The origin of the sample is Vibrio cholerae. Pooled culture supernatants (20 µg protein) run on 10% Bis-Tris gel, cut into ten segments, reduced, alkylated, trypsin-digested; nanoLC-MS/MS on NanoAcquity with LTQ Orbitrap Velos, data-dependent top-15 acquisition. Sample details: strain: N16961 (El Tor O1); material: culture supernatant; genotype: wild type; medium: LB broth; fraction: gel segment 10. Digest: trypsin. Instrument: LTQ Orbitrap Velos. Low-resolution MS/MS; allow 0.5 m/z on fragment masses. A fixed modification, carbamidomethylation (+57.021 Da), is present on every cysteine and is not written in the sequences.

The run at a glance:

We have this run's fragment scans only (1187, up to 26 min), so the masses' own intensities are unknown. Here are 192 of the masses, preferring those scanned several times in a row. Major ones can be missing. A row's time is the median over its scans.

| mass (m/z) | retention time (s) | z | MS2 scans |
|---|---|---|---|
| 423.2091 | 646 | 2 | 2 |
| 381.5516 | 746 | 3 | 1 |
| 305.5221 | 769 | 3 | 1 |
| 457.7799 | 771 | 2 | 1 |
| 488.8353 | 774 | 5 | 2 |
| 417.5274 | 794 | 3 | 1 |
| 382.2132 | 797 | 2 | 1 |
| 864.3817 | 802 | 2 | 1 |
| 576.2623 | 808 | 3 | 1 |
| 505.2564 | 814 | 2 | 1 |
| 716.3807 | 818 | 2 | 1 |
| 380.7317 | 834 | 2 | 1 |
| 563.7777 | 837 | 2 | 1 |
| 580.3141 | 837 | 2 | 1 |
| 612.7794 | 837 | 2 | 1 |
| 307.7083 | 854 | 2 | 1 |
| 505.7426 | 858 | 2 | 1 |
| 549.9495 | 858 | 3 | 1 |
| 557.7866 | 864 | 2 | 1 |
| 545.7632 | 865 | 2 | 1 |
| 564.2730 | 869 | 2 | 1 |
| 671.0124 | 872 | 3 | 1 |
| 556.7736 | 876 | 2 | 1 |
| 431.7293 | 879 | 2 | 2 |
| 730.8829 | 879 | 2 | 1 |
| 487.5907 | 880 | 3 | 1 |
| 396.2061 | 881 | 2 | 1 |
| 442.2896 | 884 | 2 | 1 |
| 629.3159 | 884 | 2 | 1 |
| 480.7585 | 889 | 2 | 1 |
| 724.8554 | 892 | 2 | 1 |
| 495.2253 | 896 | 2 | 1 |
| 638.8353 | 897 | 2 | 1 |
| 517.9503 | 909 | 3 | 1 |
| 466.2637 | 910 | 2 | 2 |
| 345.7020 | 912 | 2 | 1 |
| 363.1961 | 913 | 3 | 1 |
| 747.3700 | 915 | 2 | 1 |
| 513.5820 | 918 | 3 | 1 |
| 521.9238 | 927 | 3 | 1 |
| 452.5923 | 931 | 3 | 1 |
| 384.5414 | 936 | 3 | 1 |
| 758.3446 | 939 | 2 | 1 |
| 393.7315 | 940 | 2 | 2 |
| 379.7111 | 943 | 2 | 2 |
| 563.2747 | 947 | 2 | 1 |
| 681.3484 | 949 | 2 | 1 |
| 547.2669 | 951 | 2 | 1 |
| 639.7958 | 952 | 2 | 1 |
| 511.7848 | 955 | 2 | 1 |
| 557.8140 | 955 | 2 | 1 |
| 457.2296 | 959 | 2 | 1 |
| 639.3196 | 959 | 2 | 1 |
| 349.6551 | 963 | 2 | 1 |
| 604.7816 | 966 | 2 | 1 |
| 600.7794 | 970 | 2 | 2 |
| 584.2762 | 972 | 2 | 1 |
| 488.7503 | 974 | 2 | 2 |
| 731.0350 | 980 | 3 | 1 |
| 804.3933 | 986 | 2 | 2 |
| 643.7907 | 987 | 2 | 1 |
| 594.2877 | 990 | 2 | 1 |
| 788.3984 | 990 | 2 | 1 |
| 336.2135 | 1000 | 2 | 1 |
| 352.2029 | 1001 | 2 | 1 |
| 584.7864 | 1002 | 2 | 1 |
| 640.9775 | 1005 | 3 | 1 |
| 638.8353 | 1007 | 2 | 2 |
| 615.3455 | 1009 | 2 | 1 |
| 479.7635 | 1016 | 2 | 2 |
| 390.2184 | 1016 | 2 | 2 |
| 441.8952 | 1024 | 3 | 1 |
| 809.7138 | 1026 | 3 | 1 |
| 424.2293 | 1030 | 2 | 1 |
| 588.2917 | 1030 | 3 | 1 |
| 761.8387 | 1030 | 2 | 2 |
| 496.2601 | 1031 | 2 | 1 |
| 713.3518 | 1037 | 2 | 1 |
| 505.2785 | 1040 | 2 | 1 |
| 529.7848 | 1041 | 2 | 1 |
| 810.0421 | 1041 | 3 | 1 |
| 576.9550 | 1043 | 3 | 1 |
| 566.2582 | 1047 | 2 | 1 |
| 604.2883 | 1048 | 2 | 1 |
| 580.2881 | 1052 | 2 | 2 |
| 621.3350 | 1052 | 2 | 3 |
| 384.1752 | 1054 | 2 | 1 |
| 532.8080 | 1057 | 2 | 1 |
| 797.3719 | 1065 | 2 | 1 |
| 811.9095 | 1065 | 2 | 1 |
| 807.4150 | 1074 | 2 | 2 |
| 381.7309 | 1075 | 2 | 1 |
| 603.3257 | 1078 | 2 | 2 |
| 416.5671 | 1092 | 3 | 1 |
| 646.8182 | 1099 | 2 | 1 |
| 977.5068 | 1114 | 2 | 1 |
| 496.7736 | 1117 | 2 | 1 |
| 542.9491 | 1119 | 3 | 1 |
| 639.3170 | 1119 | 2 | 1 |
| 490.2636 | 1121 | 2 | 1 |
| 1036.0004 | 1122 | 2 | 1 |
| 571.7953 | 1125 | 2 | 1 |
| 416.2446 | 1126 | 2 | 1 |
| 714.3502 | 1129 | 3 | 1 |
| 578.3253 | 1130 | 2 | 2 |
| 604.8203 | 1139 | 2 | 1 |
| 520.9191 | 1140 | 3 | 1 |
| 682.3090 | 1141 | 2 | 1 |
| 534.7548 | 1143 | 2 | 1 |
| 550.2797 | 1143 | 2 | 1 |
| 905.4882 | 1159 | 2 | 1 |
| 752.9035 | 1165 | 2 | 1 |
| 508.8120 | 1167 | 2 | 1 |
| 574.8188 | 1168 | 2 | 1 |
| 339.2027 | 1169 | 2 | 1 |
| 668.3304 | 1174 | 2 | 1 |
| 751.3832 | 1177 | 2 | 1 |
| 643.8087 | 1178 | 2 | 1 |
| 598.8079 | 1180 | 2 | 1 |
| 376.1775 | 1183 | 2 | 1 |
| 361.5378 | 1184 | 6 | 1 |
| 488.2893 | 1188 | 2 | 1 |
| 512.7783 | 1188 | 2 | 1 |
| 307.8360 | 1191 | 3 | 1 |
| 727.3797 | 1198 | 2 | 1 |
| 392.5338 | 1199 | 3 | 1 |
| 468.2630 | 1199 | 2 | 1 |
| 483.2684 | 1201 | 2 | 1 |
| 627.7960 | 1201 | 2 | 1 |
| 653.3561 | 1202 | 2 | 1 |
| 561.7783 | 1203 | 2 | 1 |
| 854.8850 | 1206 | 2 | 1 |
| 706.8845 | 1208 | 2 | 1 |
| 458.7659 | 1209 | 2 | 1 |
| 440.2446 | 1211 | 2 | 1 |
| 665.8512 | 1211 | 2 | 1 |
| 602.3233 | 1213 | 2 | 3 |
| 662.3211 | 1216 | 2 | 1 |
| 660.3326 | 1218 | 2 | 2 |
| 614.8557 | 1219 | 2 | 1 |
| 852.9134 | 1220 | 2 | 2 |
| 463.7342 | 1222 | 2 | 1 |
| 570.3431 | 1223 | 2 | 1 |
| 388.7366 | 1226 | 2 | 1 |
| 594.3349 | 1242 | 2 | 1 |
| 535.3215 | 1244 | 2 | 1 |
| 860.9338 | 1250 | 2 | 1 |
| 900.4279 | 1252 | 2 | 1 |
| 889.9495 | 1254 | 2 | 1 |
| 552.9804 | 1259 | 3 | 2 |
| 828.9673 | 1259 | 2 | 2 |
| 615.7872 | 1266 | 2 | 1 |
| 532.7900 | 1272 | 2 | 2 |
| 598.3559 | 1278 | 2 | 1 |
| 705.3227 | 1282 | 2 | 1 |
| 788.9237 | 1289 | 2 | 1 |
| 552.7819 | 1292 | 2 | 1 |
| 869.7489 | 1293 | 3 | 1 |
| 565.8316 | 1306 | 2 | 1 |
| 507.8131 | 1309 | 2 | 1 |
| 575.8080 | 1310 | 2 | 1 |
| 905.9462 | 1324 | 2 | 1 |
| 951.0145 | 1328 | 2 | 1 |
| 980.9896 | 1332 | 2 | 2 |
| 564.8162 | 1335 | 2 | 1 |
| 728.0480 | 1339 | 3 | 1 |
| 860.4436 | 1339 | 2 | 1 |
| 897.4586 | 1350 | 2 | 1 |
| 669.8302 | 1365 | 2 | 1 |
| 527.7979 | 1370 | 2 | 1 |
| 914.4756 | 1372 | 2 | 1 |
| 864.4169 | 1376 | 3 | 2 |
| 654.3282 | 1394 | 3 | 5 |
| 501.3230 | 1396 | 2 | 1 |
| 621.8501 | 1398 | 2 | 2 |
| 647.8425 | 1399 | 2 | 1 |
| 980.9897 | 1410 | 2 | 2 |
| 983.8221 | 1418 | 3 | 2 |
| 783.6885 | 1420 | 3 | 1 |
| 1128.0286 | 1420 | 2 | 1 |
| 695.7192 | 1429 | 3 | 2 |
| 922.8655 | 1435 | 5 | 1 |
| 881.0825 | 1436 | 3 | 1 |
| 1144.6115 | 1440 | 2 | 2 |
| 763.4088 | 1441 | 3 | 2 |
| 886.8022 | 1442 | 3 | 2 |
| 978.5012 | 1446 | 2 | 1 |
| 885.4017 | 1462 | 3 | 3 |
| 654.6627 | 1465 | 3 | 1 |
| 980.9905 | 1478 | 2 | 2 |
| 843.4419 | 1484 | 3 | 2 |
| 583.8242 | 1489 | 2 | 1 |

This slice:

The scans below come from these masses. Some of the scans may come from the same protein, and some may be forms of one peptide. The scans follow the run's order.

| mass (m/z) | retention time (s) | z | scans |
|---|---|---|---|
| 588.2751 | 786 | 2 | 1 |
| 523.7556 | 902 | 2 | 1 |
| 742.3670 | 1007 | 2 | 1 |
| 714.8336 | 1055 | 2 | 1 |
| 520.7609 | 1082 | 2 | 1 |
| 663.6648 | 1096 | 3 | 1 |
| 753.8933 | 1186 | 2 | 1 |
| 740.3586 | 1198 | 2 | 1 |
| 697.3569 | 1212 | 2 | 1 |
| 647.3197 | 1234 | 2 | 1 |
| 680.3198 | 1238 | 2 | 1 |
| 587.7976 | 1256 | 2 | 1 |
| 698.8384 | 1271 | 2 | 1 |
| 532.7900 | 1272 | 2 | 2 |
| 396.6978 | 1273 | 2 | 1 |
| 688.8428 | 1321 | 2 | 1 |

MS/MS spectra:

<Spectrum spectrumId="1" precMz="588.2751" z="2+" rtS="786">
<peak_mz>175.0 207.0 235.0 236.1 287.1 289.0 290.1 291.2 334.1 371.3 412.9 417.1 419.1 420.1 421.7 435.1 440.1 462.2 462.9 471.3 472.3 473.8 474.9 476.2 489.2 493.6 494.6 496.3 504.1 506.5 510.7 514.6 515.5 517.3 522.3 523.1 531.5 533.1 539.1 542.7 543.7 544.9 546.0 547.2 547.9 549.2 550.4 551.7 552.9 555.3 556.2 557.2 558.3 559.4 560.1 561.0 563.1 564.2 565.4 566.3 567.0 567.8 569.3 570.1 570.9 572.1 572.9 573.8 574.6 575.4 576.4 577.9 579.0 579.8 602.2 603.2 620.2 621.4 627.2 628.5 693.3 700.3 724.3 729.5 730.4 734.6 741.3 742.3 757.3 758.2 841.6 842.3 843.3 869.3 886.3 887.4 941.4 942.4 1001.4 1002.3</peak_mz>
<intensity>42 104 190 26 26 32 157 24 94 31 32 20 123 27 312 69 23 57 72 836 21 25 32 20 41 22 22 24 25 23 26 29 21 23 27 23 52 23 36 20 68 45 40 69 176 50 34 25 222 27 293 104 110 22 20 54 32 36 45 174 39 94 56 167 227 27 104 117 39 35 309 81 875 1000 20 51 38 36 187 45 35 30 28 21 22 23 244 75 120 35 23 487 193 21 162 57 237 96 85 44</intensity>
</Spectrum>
Shortlist: {"AYVTNAHEDR": 0.99}
From: Hemolysin (hlyA, P09545)
Fragment ions: y1 (175.0); a2 (207.0); b2 (235.0); y2 (290.1); b3 (334.1); b4-H2O (417.1); y3 (419.1); y3 iso1 (420.1); y7++ (421.7); b4 (435.1); y8++ (471.3); y4-NH3 (539.1); b5 (549.2); y9++ (552.9); y4 (556.2); y4 iso1 (557.2); p-H2O++ (579.0); b6-H2O (602.2); b6-NH3 (603.2); b6 (620.2); y5 (627.2); y6-NH3 (724.3); y6 (741.3); y6 iso1 (742.3); b7 (757.3); b7 iso1 (758.2); y7 (842.3); y7 iso1 (843.3); b8-NH3 (869.3); b8 (886.3); b8 iso1 (887.4); y8 (941.4); y8 iso1 (942.4); b9 (1001.4); b9 iso1 (1002.3)

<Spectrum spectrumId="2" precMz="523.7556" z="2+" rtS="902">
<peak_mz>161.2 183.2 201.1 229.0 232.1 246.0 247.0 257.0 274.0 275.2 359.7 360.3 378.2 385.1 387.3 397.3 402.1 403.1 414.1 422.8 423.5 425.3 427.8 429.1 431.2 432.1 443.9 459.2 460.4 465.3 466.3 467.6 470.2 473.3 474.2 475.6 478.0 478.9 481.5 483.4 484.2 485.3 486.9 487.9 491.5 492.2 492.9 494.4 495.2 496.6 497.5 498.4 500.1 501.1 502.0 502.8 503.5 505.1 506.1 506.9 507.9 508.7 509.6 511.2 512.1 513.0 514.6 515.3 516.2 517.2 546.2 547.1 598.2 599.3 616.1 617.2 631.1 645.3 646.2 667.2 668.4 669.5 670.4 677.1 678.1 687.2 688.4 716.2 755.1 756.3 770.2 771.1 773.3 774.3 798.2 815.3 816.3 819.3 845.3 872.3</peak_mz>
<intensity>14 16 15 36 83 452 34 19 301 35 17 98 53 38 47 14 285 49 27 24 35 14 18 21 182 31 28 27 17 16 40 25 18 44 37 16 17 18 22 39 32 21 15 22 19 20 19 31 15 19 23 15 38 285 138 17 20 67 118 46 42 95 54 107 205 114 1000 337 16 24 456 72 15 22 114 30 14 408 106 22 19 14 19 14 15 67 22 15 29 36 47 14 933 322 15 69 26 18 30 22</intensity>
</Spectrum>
Shortlist: {"CIQVDAQGR": 0.99}
From: Hemolysin (hlyA, P09545)
Fragment ions: y2 (232.1); a2 (246.0); b2 (274.0); y3 (360.3); b3-NH3 (385.1); b3 (402.1); b3 iso1 (403.1); y4-NH3 (414.1); y4 (431.2); y4 iso1 (432.1); b4 (501.1); p-H2O++ (514.6); y5 (546.2); y5 iso1 (547.1); b5 (616.1); b5 iso1 (617.2); y6 (645.3); y6 iso1 (646.2); b6 (687.2); b6 iso1 (688.4); y7-NH3 (756.3); y7 (773.3); y7 iso1 (774.3); b7 (815.3); b7 iso1 (816.3); b8 (872.3)

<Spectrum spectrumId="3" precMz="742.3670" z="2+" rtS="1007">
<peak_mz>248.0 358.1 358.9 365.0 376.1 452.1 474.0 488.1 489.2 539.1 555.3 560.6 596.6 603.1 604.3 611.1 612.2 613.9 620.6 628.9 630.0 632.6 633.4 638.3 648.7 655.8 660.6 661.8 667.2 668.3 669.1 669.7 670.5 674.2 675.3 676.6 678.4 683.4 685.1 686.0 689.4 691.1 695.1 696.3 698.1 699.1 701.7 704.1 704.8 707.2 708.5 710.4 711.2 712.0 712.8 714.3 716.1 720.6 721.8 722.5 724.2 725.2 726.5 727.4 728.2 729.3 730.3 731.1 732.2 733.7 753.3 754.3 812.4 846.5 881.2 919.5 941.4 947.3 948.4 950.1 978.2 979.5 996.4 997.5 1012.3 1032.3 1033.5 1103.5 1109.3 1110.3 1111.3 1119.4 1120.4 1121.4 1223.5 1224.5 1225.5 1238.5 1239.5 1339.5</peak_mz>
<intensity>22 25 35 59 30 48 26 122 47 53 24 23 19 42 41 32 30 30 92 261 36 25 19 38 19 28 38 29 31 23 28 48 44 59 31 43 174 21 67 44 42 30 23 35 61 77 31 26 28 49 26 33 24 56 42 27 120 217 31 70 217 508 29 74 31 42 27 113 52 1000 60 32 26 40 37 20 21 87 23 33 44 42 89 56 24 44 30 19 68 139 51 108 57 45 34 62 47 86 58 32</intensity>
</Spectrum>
Shortlist: {"GGLHSWDKDINGGK": 0.99}
From: Outer membrane beta-barrel protein (D6U24_05310, A0A0H6HR00)
Fragment ions: y4-NH3 (358.1); b4 (365.0); b5 (452.1); y5 (488.1); y5 iso1 (489.2); y6 (603.1); y11++ (628.9); b6 (638.3); a7 (725.2); y7 (731.1); y7 iso1 (732.2); b7 (753.3); b7 iso1 (754.3); y8 (846.5); b8 (881.2); b9-H2O (978.2); b9 (996.4); b9 iso1 (997.5); y9 (1032.3); b10 (1109.3); y10 (1119.4); y10 iso1 (1120.4); b11 (1223.5); y11-H2O (1238.5)

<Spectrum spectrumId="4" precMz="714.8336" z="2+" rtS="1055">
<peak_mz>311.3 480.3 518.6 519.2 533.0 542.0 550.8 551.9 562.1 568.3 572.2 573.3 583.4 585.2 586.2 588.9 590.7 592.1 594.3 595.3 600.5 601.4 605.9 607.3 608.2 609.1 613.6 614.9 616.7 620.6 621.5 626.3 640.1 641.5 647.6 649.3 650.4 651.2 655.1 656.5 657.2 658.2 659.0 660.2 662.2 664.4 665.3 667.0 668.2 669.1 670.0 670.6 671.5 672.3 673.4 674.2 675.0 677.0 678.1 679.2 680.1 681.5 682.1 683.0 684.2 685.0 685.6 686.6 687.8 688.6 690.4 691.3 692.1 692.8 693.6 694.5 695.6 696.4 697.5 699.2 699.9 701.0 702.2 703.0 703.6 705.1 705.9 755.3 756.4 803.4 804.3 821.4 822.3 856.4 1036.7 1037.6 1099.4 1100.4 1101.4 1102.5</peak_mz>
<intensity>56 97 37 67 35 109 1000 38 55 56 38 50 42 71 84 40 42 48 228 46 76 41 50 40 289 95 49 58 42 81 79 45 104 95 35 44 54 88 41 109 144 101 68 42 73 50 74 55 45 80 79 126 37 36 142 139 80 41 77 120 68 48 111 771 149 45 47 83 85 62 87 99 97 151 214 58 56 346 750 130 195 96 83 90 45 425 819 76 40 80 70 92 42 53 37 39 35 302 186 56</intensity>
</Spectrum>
Shortlist: {"IGASPM[+15.9949]TFGAAM[+15.9949]SR": 0.99}
From: Sulfation-dependent quorum factor, Ax21 family (D6U24_08985, A0A0F0BH32)
Fragment ions: y4 (480.3); y10++ (550.8); b6 (573.3); y11++ (594.3); y6 (608.2); y6 iso1 (609.1); b7 (674.2); b7 iso1 (675.0); p-H2O++ (705.9); y7 (755.3); y7 iso1 (756.4); b8-H2O (803.4); b8 (821.4); b8 iso1 (822.3); y8 (856.4); y10 (1100.4); y10 iso1 (1101.4)

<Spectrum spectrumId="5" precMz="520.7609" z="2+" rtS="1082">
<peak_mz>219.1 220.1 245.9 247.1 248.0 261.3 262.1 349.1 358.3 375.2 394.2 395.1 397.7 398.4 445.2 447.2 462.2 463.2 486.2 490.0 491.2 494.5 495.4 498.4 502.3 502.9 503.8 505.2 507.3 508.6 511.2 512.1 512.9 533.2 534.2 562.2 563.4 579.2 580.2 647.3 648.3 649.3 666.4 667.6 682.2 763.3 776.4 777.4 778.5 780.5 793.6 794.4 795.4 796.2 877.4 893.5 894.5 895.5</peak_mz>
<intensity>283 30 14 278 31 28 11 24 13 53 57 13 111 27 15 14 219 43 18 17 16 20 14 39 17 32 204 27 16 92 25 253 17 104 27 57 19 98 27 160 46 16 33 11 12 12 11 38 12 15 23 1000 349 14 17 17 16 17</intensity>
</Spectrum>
Shortlist: {"FVFNASNNK": 0.99}
From: Hemolysin (hlyA, P09545)
Fragment ions: a2 (219.1); b2 (247.1); y2 (261.3); y3 (375.2); b3 (394.2); b3 iso1 (395.1); y7++ (397.7); y4 (462.2); y4 iso1 (463.2); p-H2O++ (512.1); y5 (533.2); y5 iso1 (534.2); b5-NH3 (562.2); b5-NH3 iso1 (563.4); b5 (579.2); b5 iso1 (580.2); y6 (647.3); b6 (666.4); y7-NH3 (777.4); y7-NH3 iso1 (778.5); y7 (794.4); y7 iso1 (795.4)

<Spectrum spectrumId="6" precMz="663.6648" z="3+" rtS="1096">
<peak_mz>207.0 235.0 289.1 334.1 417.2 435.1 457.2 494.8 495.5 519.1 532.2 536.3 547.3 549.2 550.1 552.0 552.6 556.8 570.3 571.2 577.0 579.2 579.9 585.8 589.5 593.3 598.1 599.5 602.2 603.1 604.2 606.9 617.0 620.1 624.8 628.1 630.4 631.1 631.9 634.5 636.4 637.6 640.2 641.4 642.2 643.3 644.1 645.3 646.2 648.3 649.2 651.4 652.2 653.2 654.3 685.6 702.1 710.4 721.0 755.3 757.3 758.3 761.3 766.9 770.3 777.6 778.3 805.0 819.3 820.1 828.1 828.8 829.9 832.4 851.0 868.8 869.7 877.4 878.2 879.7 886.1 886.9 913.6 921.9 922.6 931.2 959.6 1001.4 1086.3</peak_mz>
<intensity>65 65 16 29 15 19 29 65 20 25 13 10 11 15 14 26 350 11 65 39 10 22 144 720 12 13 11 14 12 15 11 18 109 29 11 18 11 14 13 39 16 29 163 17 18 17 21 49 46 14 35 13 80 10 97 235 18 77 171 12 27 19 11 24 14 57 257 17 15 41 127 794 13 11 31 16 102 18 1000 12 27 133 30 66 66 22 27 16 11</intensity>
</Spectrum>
Relative to scan 1, this peptide measures about 813.44 Da heavier. The peaks in common include scan 1's b2, b3, b6 and b7. Shifted by that mass, divided by the ion's charge: that scan's y7++ to 828.8 (y15++ here), y8++ to 878.2 (y16++ here), y9++ to 959.6 (y17++ here).
Shortlist: {"AYVTNAHEDRFDLPAAAK": 0.99}
From: Hemolysin (hlyA, P09545)
Fragment ions: a2 (207.0); b2 (235.0); b3 (334.1); y5 (457.2); y9++ (494.8); y10++ or y15+++ (552.6); y6 (570.3); b10++ (579.2); y16+++ (585.8); y11++ (617.0); b6 (620.1); y17+++ (640.2); y12++ or y7 (685.6); b12++ (710.4); y13++ (721.0); b7 (757.3); b13++ (766.9); y14++ (778.3); y15++ (828.8); b15++ (851.0); y16-NH3++ (869.7); y16++ (878.2); b16++ (886.9); b17++ (921.9); y17++ (959.6)

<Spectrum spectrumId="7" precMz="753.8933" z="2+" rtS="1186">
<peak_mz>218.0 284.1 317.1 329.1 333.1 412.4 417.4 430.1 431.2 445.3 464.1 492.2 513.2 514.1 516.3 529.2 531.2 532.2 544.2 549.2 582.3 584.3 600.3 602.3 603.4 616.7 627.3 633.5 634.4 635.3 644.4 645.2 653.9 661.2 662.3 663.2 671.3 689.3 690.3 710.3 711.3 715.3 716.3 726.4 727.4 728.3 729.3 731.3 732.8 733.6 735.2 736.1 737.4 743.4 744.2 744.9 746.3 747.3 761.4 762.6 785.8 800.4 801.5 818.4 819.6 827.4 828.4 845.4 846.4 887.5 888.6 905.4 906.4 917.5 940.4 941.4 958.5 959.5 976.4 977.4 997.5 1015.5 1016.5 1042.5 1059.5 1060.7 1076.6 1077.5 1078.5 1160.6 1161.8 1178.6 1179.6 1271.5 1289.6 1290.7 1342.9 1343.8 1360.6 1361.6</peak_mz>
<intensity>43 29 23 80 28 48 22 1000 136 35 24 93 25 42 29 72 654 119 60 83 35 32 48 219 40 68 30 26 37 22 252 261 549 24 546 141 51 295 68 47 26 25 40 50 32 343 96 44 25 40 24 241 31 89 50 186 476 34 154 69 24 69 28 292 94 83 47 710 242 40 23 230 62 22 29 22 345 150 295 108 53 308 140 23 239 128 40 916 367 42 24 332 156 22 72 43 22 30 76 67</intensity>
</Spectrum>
Shortlist: {"SLQYGIVGSATPDAK": 0.99}
From: Hemolysin (hlyA, P09545)
Fragment ions: y2 (218.0); b3 (329.1); y3 (333.1); y4 (430.1); y4 iso1 (431.2); a4 (464.1); b4 (492.2); y5-H2O (513.2); y5 (531.2); b5 (549.2); y6-H2O (584.3); y6 (602.3); y6 iso1 (603.4); a6 (634.4); b6-H2O (644.4); b6-NH3 (645.2); y13++ (653.9); b6 (662.3); b6 iso1 (663.2); y7-H2O (671.3); y7 (689.3); y7 iso1 (690.3); b7-H2O (743.4); b7-H2O iso1 (744.2); p-H2O++ (744.9); y8 (746.3); y8 iso1 (747.3); b7 (761.4); b7 iso1 (762.6); b8-H2O (800.4); b8 (818.4); b8 iso1 (819.6); y9-H2O (827.4); y9 (845.4); y9 iso1 (846.4); b9-H2O (887.5); b9-H2O iso1 (888.6); b9 (905.4); b9 iso1 (906.4); y10-H2O (940.4); y10 (958.5); y10 iso1 (959.5); b10 (976.4); b10 iso1 (977.4); y11-H2O (997.5); y11 (1015.5); y11 iso1 (1016.5); b11-H2O (1059.5); b11-H2O iso1 (1060.7); b11 (1077.5); b11 iso1 (1078.5); y12-H2O (1160.6); y12-H2O iso1 (1161.8); y12 (1178.6); y12 iso1 (1179.6); b13-H2O (1271.5); b14 (1360.6); b14 iso1 (1361.6)

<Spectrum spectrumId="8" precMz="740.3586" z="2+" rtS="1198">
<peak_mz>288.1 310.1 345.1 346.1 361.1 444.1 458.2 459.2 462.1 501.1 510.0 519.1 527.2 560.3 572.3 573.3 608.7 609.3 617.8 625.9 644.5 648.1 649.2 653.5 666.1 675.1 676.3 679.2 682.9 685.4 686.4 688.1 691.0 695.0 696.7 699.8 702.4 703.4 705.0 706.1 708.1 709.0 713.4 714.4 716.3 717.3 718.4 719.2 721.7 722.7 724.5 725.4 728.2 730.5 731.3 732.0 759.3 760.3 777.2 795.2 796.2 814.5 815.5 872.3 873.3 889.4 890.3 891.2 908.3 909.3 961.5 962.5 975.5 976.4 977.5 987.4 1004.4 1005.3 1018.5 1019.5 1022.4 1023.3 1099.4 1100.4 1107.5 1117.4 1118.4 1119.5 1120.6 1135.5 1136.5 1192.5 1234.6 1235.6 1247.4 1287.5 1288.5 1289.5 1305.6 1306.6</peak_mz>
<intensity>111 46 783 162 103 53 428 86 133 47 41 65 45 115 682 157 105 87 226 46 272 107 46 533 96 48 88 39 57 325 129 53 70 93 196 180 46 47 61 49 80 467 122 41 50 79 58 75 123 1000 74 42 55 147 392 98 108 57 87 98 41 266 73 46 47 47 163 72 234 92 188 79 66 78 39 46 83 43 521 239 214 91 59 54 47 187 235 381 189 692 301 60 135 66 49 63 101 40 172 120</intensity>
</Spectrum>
Shortlist: {"SSADTGM[+15.9949]ELNIGIR": 0.99}
From: Sulfation-dependent quorum factor, Ax21 family (D6U24_08985, A0A0F0BH32)
Fragment ions: y2 (288.1); y3 (345.1); b4 (361.1); b5-H2O (444.1); y4 (458.2); y4 iso1 (459.2); b5 (462.1); b6-H2O (501.1); b6 (519.1); y10++ (560.3); y5 (572.3); y5 iso1 (573.3); y11++ (617.8); b7-H2O (648.1); b7-H2O iso1 (649.2); y12++ (653.5); b7 (666.1); y6 (685.4); y6 iso1 (686.4); y13++ (696.7); p-H2O++ (731.3); b8-H2O (777.2); b8 (795.2); b8 iso1 (796.2); y7 (814.5); y7 iso1 (815.5); b9-H2O (890.3); b9-H2O iso1 (891.2); b9 (908.3); b9 iso1 (909.3); y8 (961.5); y8 iso1 (962.5); b10-H2O (1004.4); y9 (1018.5); y9 iso1 (1019.5); b10 (1022.4); b10 iso1 (1023.3); b11-H2O (1117.4); b11-NH3 (1118.4); y10 (1119.5); y10 iso1 (1120.6); b11 (1135.5); b11 iso1 (1136.5); b12 (1192.5); y11 (1234.6); y11 iso1 (1235.6); b13-NH3 (1288.5); b13-NH3 iso1 (1289.5); b13 or y12 (1305.6)

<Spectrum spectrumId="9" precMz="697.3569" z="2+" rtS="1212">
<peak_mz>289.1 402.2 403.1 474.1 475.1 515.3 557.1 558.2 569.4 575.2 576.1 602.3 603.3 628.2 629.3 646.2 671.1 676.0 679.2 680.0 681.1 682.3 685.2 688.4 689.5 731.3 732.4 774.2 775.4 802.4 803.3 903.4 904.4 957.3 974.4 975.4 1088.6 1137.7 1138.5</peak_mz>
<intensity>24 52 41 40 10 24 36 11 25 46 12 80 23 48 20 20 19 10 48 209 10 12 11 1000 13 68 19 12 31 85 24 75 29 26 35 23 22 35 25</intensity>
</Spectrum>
Shortlist: {"QQYATAESLLNR": 0.99}
From: Hemolysin (hlyA, P09545)
Fragment ions: y2 (289.1); b4-NH3 (474.1); b4-NH3 iso1 (475.1); y4 (515.3); y10++ (569.4); b5-NH3 (575.2); b5-NH3 iso1 (576.1); y5 (602.3); y5 iso1 (603.3); b6-NH3 (646.2); p-H2O++ (688.4); y6 (731.3); y6 iso1 (732.4); b7-NH3 (775.4); y7 (802.4); y7 iso1 (803.3); y8 (903.4); y8 iso1 (904.4)

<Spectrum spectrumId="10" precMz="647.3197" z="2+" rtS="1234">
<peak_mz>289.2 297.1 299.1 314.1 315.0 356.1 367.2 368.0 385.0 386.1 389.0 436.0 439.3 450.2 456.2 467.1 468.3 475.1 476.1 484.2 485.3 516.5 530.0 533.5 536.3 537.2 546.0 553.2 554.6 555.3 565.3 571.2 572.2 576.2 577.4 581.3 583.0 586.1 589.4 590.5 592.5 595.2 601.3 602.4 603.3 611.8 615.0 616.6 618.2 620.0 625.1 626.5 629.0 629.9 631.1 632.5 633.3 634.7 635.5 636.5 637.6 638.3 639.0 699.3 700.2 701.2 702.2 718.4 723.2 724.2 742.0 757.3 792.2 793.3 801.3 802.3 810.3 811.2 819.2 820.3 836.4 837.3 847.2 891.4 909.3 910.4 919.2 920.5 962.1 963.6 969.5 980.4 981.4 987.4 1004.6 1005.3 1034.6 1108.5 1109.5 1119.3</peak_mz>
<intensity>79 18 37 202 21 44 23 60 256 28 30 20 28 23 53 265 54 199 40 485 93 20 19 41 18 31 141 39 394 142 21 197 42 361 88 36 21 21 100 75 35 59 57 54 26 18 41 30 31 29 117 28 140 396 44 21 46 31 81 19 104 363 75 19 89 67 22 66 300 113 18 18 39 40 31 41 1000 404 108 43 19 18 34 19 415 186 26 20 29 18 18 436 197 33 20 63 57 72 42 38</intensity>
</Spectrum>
Shortlist: {"NAQAVSFTWNR": 0.99}
From: Hemolysin (hlyA, P09545)
Fragment ions: y2 (289.2); b3 (314.1); b4-H2O (367.2); b4-NH3 (368.0); b4 (385.0); b4 iso1 (386.1); a5 (456.2); b5-NH3 (467.1); y3 (475.1); y3 iso1 (476.1); b5 (484.2); b5 iso1 (485.3); b6-H2O (553.2); y9++ (554.6); b6 (571.2); b6 iso1 (572.2); y4 (576.2); y4 iso1 (577.4); p-H2O++ (638.3); b7-H2O (700.2); b7 (718.4); y5 (723.2); y5 iso1 (724.2); y6-H2O (792.2); y6-NH3 (793.3); b8-H2O (801.3); b8-NH3 (802.3); y6 (810.3); y6 iso1 (811.2); b8 (819.2); b8 iso1 (820.3); y7-H2O (891.4); y7 (909.3); y7 iso1 (910.4); y8 (980.4); y8 iso1 (981.4); b9-H2O (987.4); b9 (1005.3); y9 (1108.5); y9 iso1 (1109.5)

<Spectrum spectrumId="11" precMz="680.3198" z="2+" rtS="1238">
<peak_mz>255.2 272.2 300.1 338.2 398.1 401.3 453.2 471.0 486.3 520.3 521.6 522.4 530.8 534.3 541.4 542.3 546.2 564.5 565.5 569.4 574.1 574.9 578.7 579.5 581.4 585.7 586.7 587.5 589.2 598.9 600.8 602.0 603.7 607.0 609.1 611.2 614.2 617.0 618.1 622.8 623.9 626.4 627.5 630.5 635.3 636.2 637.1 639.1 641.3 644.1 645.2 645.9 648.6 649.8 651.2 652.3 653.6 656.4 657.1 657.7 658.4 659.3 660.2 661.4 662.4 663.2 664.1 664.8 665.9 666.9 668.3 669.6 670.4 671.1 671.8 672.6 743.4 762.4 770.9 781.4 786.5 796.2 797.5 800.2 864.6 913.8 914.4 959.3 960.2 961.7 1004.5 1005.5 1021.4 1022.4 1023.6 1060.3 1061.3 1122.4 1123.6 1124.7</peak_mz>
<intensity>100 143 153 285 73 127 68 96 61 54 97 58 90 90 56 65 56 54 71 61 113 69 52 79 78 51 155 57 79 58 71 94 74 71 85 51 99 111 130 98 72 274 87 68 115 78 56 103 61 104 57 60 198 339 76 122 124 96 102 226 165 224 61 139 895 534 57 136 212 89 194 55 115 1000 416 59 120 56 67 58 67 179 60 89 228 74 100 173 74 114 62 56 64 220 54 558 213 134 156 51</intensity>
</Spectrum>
Shortlist: {"WLTYNTQDYR": 0.99}
From: Hemolysin (hlyA, P09545)
Fragment ions: b2 (300.1); y2 (338.2); b3 (401.3); y3 (453.2); y8++ (530.8); b4-H2O (546.2); p-H2O++ (671.1); y6 (796.2); y7 (959.3); y7 iso1 (960.2); b8 (1022.4); y8 (1060.3); y8 iso1 (1061.3)

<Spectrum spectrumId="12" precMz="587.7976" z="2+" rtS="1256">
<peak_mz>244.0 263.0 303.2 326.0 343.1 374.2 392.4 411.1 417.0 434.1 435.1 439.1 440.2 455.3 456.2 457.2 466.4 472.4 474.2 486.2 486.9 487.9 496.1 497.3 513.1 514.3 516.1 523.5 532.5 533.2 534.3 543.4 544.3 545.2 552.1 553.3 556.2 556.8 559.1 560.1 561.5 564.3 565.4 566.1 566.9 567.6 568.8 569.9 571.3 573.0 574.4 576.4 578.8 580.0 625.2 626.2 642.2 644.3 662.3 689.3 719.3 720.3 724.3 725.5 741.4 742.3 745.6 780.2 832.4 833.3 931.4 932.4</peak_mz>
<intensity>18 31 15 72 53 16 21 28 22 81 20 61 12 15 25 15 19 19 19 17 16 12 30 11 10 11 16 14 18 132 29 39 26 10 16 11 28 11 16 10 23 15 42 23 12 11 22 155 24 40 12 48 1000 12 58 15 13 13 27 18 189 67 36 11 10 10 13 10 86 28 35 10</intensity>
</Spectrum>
Shortlist: {"QDVLGEVMQR": 0.99}
From: Trigger factor (tig, Q9KQS5)
Fragment ions: b3-NH3 (326.0); b3 (343.1); y3 (434.1); y3 iso1 (435.1); b4-NH3 (439.1); b4-NH3 iso1 (440.2); b4 (456.2); b5-NH3 (496.1); b5-NH3 iso1 (497.3); y4 (533.2); y4 iso1 (534.3); p-H2O++ (578.8); b6-NH3 (625.2); b6-NH3 iso1 (626.2); y5 (662.3); y6 (719.3); y6 iso1 (720.3); b7-NH3 (724.3); y7 (832.4); y7 iso1 (833.3); y8 (931.4); y8 iso1 (932.4)

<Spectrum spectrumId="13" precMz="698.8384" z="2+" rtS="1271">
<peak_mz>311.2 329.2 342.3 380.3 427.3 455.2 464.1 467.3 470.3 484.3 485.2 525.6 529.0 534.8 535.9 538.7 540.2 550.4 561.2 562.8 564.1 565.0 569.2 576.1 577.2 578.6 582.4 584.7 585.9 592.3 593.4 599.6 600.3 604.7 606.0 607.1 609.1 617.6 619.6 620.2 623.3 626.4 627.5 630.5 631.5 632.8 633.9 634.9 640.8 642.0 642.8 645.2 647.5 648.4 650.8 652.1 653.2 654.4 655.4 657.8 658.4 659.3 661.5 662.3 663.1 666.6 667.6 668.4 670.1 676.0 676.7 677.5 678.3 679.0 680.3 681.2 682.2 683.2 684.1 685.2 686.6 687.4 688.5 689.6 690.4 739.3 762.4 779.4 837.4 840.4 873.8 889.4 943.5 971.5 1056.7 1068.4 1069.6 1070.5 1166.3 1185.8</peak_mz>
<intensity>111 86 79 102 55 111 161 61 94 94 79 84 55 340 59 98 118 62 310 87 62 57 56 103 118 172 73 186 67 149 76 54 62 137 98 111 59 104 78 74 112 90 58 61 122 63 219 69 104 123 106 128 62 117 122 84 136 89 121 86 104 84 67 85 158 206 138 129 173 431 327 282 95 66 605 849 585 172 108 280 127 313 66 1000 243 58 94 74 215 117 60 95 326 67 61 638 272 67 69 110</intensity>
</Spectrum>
Shortlist: {"IGASPMTFGAAMSR": 0.99}
From: Sulfation-dependent quorum factor, Ax21 family (D6U24_08985, A0A0F0BH32)
Fragment ions: b4-H2O (311.2); b4 (329.2); y4 (464.1); y10++ (534.8); y6 (592.3); y6 iso1 (593.4); b7 (658.4); p-H2O++ (689.6); y7 (739.3); y8 (840.4); y9 (971.5); y10 (1068.4)

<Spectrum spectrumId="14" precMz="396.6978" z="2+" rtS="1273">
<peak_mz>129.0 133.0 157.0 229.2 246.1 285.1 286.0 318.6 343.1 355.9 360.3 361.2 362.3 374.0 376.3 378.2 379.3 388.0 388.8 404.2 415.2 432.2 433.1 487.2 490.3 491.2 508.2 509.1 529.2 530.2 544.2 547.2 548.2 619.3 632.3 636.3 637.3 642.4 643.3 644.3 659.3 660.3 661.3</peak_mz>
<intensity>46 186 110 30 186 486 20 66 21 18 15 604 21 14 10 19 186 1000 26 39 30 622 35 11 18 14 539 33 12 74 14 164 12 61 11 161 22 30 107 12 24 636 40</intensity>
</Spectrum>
Shortlist: {"GVQFDLN": 0.99}
From: Hemolysin (hlyA, P09545)
Fragment ions: a2 (129.0); y1 (133.0); b2 (157.0); y2 (246.1); b3 (285.1); y3-H2O (343.1); y3 (361.2); y3 iso1 (362.3); p-H2O++ (388.0); a4 (404.2); b4-NH3 (415.2); b4 (432.2); b4 iso1 (433.1); y4 (508.2); y4 iso1 (509.1); b5-NH3 (530.2); b5 (547.2); b5 iso1 (548.2); y5-NH3 (619.3); y5 (636.3); y5 iso1 (637.3); b6-H2O (642.4); b6-NH3 (643.3); b6-NH3 iso1 (644.3); b6 (660.3); b6 iso1 (661.3)

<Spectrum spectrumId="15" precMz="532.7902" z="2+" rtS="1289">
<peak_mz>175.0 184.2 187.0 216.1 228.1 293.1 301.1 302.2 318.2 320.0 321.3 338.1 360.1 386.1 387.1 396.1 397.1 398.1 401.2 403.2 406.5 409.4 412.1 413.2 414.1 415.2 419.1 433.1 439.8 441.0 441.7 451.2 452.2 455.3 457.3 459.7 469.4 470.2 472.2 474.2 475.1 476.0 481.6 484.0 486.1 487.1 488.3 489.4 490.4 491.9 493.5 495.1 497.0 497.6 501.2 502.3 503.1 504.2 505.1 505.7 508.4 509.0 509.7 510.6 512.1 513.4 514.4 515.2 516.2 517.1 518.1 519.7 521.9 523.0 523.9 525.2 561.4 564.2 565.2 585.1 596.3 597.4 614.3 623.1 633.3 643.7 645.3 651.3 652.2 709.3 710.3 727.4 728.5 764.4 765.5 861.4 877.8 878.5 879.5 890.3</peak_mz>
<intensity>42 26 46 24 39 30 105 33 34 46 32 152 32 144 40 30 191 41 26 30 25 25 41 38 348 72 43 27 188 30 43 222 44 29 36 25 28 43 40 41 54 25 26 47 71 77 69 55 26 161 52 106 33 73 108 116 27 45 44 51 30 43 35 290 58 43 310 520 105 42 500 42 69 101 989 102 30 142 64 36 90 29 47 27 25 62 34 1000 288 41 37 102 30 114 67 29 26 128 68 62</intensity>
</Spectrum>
Shortlist: {"DANISLIYR": 0.99}
From: Hemolysin (hlyA, P09545)
Fragment ions: y1 (175.0); b2 (187.0); b3 (301.1); y2 (338.1); b4-H2O (396.1); b4-NH3 (397.1); b4-NH3 iso1 (398.1); b4 (414.1); b4 iso1 (415.2); y3-H2O (433.1); y7++ (439.8); y3 (451.2); y3 iso1 (452.2); b5 (501.2); p-H2O++ (523.9); y4 (564.2); y4 iso1 (565.2); b6-H2O (596.3); b6-H2O iso1 (597.4); b6 (614.3); y5-H2O (633.3); y5 (651.3); y5 iso1 (652.2); b7-H2O (709.3); b7 (727.4); b7 iso1 (728.5); y6 (764.4); y6 iso1 (765.5); y7-NH3 (861.4); y7 (878.5); y7 iso1 (879.5); b8 (890.3)

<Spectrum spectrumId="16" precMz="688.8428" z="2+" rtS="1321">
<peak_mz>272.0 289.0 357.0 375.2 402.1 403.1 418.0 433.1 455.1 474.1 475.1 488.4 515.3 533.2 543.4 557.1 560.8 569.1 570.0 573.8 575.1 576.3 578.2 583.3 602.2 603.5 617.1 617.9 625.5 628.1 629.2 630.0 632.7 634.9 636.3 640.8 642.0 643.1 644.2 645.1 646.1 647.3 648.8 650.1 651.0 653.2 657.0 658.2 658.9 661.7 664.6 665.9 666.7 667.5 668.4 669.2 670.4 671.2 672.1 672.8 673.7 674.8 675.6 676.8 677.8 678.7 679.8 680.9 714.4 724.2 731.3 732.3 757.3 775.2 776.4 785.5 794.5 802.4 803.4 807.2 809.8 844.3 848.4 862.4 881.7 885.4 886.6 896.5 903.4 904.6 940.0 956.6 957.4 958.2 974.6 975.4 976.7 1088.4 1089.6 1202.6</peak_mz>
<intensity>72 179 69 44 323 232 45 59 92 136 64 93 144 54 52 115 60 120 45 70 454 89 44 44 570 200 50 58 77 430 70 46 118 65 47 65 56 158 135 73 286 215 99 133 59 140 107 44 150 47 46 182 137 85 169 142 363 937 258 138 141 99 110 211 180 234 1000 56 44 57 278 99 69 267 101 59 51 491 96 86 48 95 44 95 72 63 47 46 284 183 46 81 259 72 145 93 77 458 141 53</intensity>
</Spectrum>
Relative to scan 9, this peptide measures about 17.03 Da lighter. The peaks in common include that scan's y2, y4, y5, y6, y7 and y8.
Shortlist: {"[-17.0265]-QQYATAESLLNR": 0.99}
From: Hemolysin (hlyA, P09545)
Fragment ions: y2-NH3 (272.0); y2 (289.0); a3 (375.2); y3 (402.1); b4 (474.1); y4 (515.3); b5-H2O (557.1); b5 (575.1); b5 iso1 (576.3); y5 (602.2); b6-H2O (628.1); b6 (646.1); p-H2O++ (679.8); y6 (731.3); y6 iso1 (732.3); b7-H2O (757.3); b7 (775.2); y7 (802.4); y7 iso1 (803.4); b8-H2O (844.3); b8 (862.4); y8-H2O (885.4); y8 (903.4); b9-H2O or y9-NH3 (957.4); b10 (1088.4)

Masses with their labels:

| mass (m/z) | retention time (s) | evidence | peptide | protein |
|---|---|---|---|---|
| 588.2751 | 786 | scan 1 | AYVTNAHEDR | hlyA |
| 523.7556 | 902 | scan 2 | CIQVDAQGR | hlyA |
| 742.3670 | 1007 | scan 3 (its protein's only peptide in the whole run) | GGLHSWDKDINGGK | Outer membrane beta-barrel protein (A0A0H6HR00) (rests on one peptide) |
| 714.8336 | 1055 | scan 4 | IGASPM[+15.9949]TFGAAM[+15.9949]SR | Sulfation-dependent quorum factor, Ax21 family (A0A0F0BH32) |
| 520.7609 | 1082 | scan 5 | FVFNASNNK | hlyA |
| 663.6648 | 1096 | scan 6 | AYVTNAHEDRFDLPAAAK | hlyA |
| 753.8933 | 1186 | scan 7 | SLQYGIVGSATPDAK | hlyA |
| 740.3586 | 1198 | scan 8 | SSADTGM[+15.9949]ELNIGIR | Sulfation-dependent quorum factor, Ax21 family (A0A0F0BH32) |
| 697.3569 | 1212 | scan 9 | QQYATAESLLNR | hlyA |
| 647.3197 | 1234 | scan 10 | NAQAVSFTWNR | hlyA |
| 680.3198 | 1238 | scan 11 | WLTYNTQDYR | hlyA |
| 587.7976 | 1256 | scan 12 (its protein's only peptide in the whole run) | QDVLGEVMQR | tig (rests on one peptide) |
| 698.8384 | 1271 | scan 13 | IGASPMTFGAAMSR | Sulfation-dependent quorum factor, Ax21 family (A0A0F0BH32) |
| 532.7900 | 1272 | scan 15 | DANISLIYR | hlyA |
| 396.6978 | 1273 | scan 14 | GVQFDLN | hlyA |
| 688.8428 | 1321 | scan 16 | [-17.0265]-QQYATAESLLNR | hlyA |

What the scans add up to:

- Scans 1, 2, 5, 6, 7, 9, 10, 11, 14, 15 and 16: 10 peptides of Hemolysin (hlyA, P09545). These scans cover residues 202-210, 216-230, 281-289, 343-352, 359-381, 497-505, 703-720 and 735-741 of its 741 residues.
- Scans 4, 8 and 13: 2 peptides of Sulfation-dependent quorum factor, Ax21 family (D6U24_08985, A0A0F0BH32). These scans cover residues 41-54 and 107-120 of its 182 residues.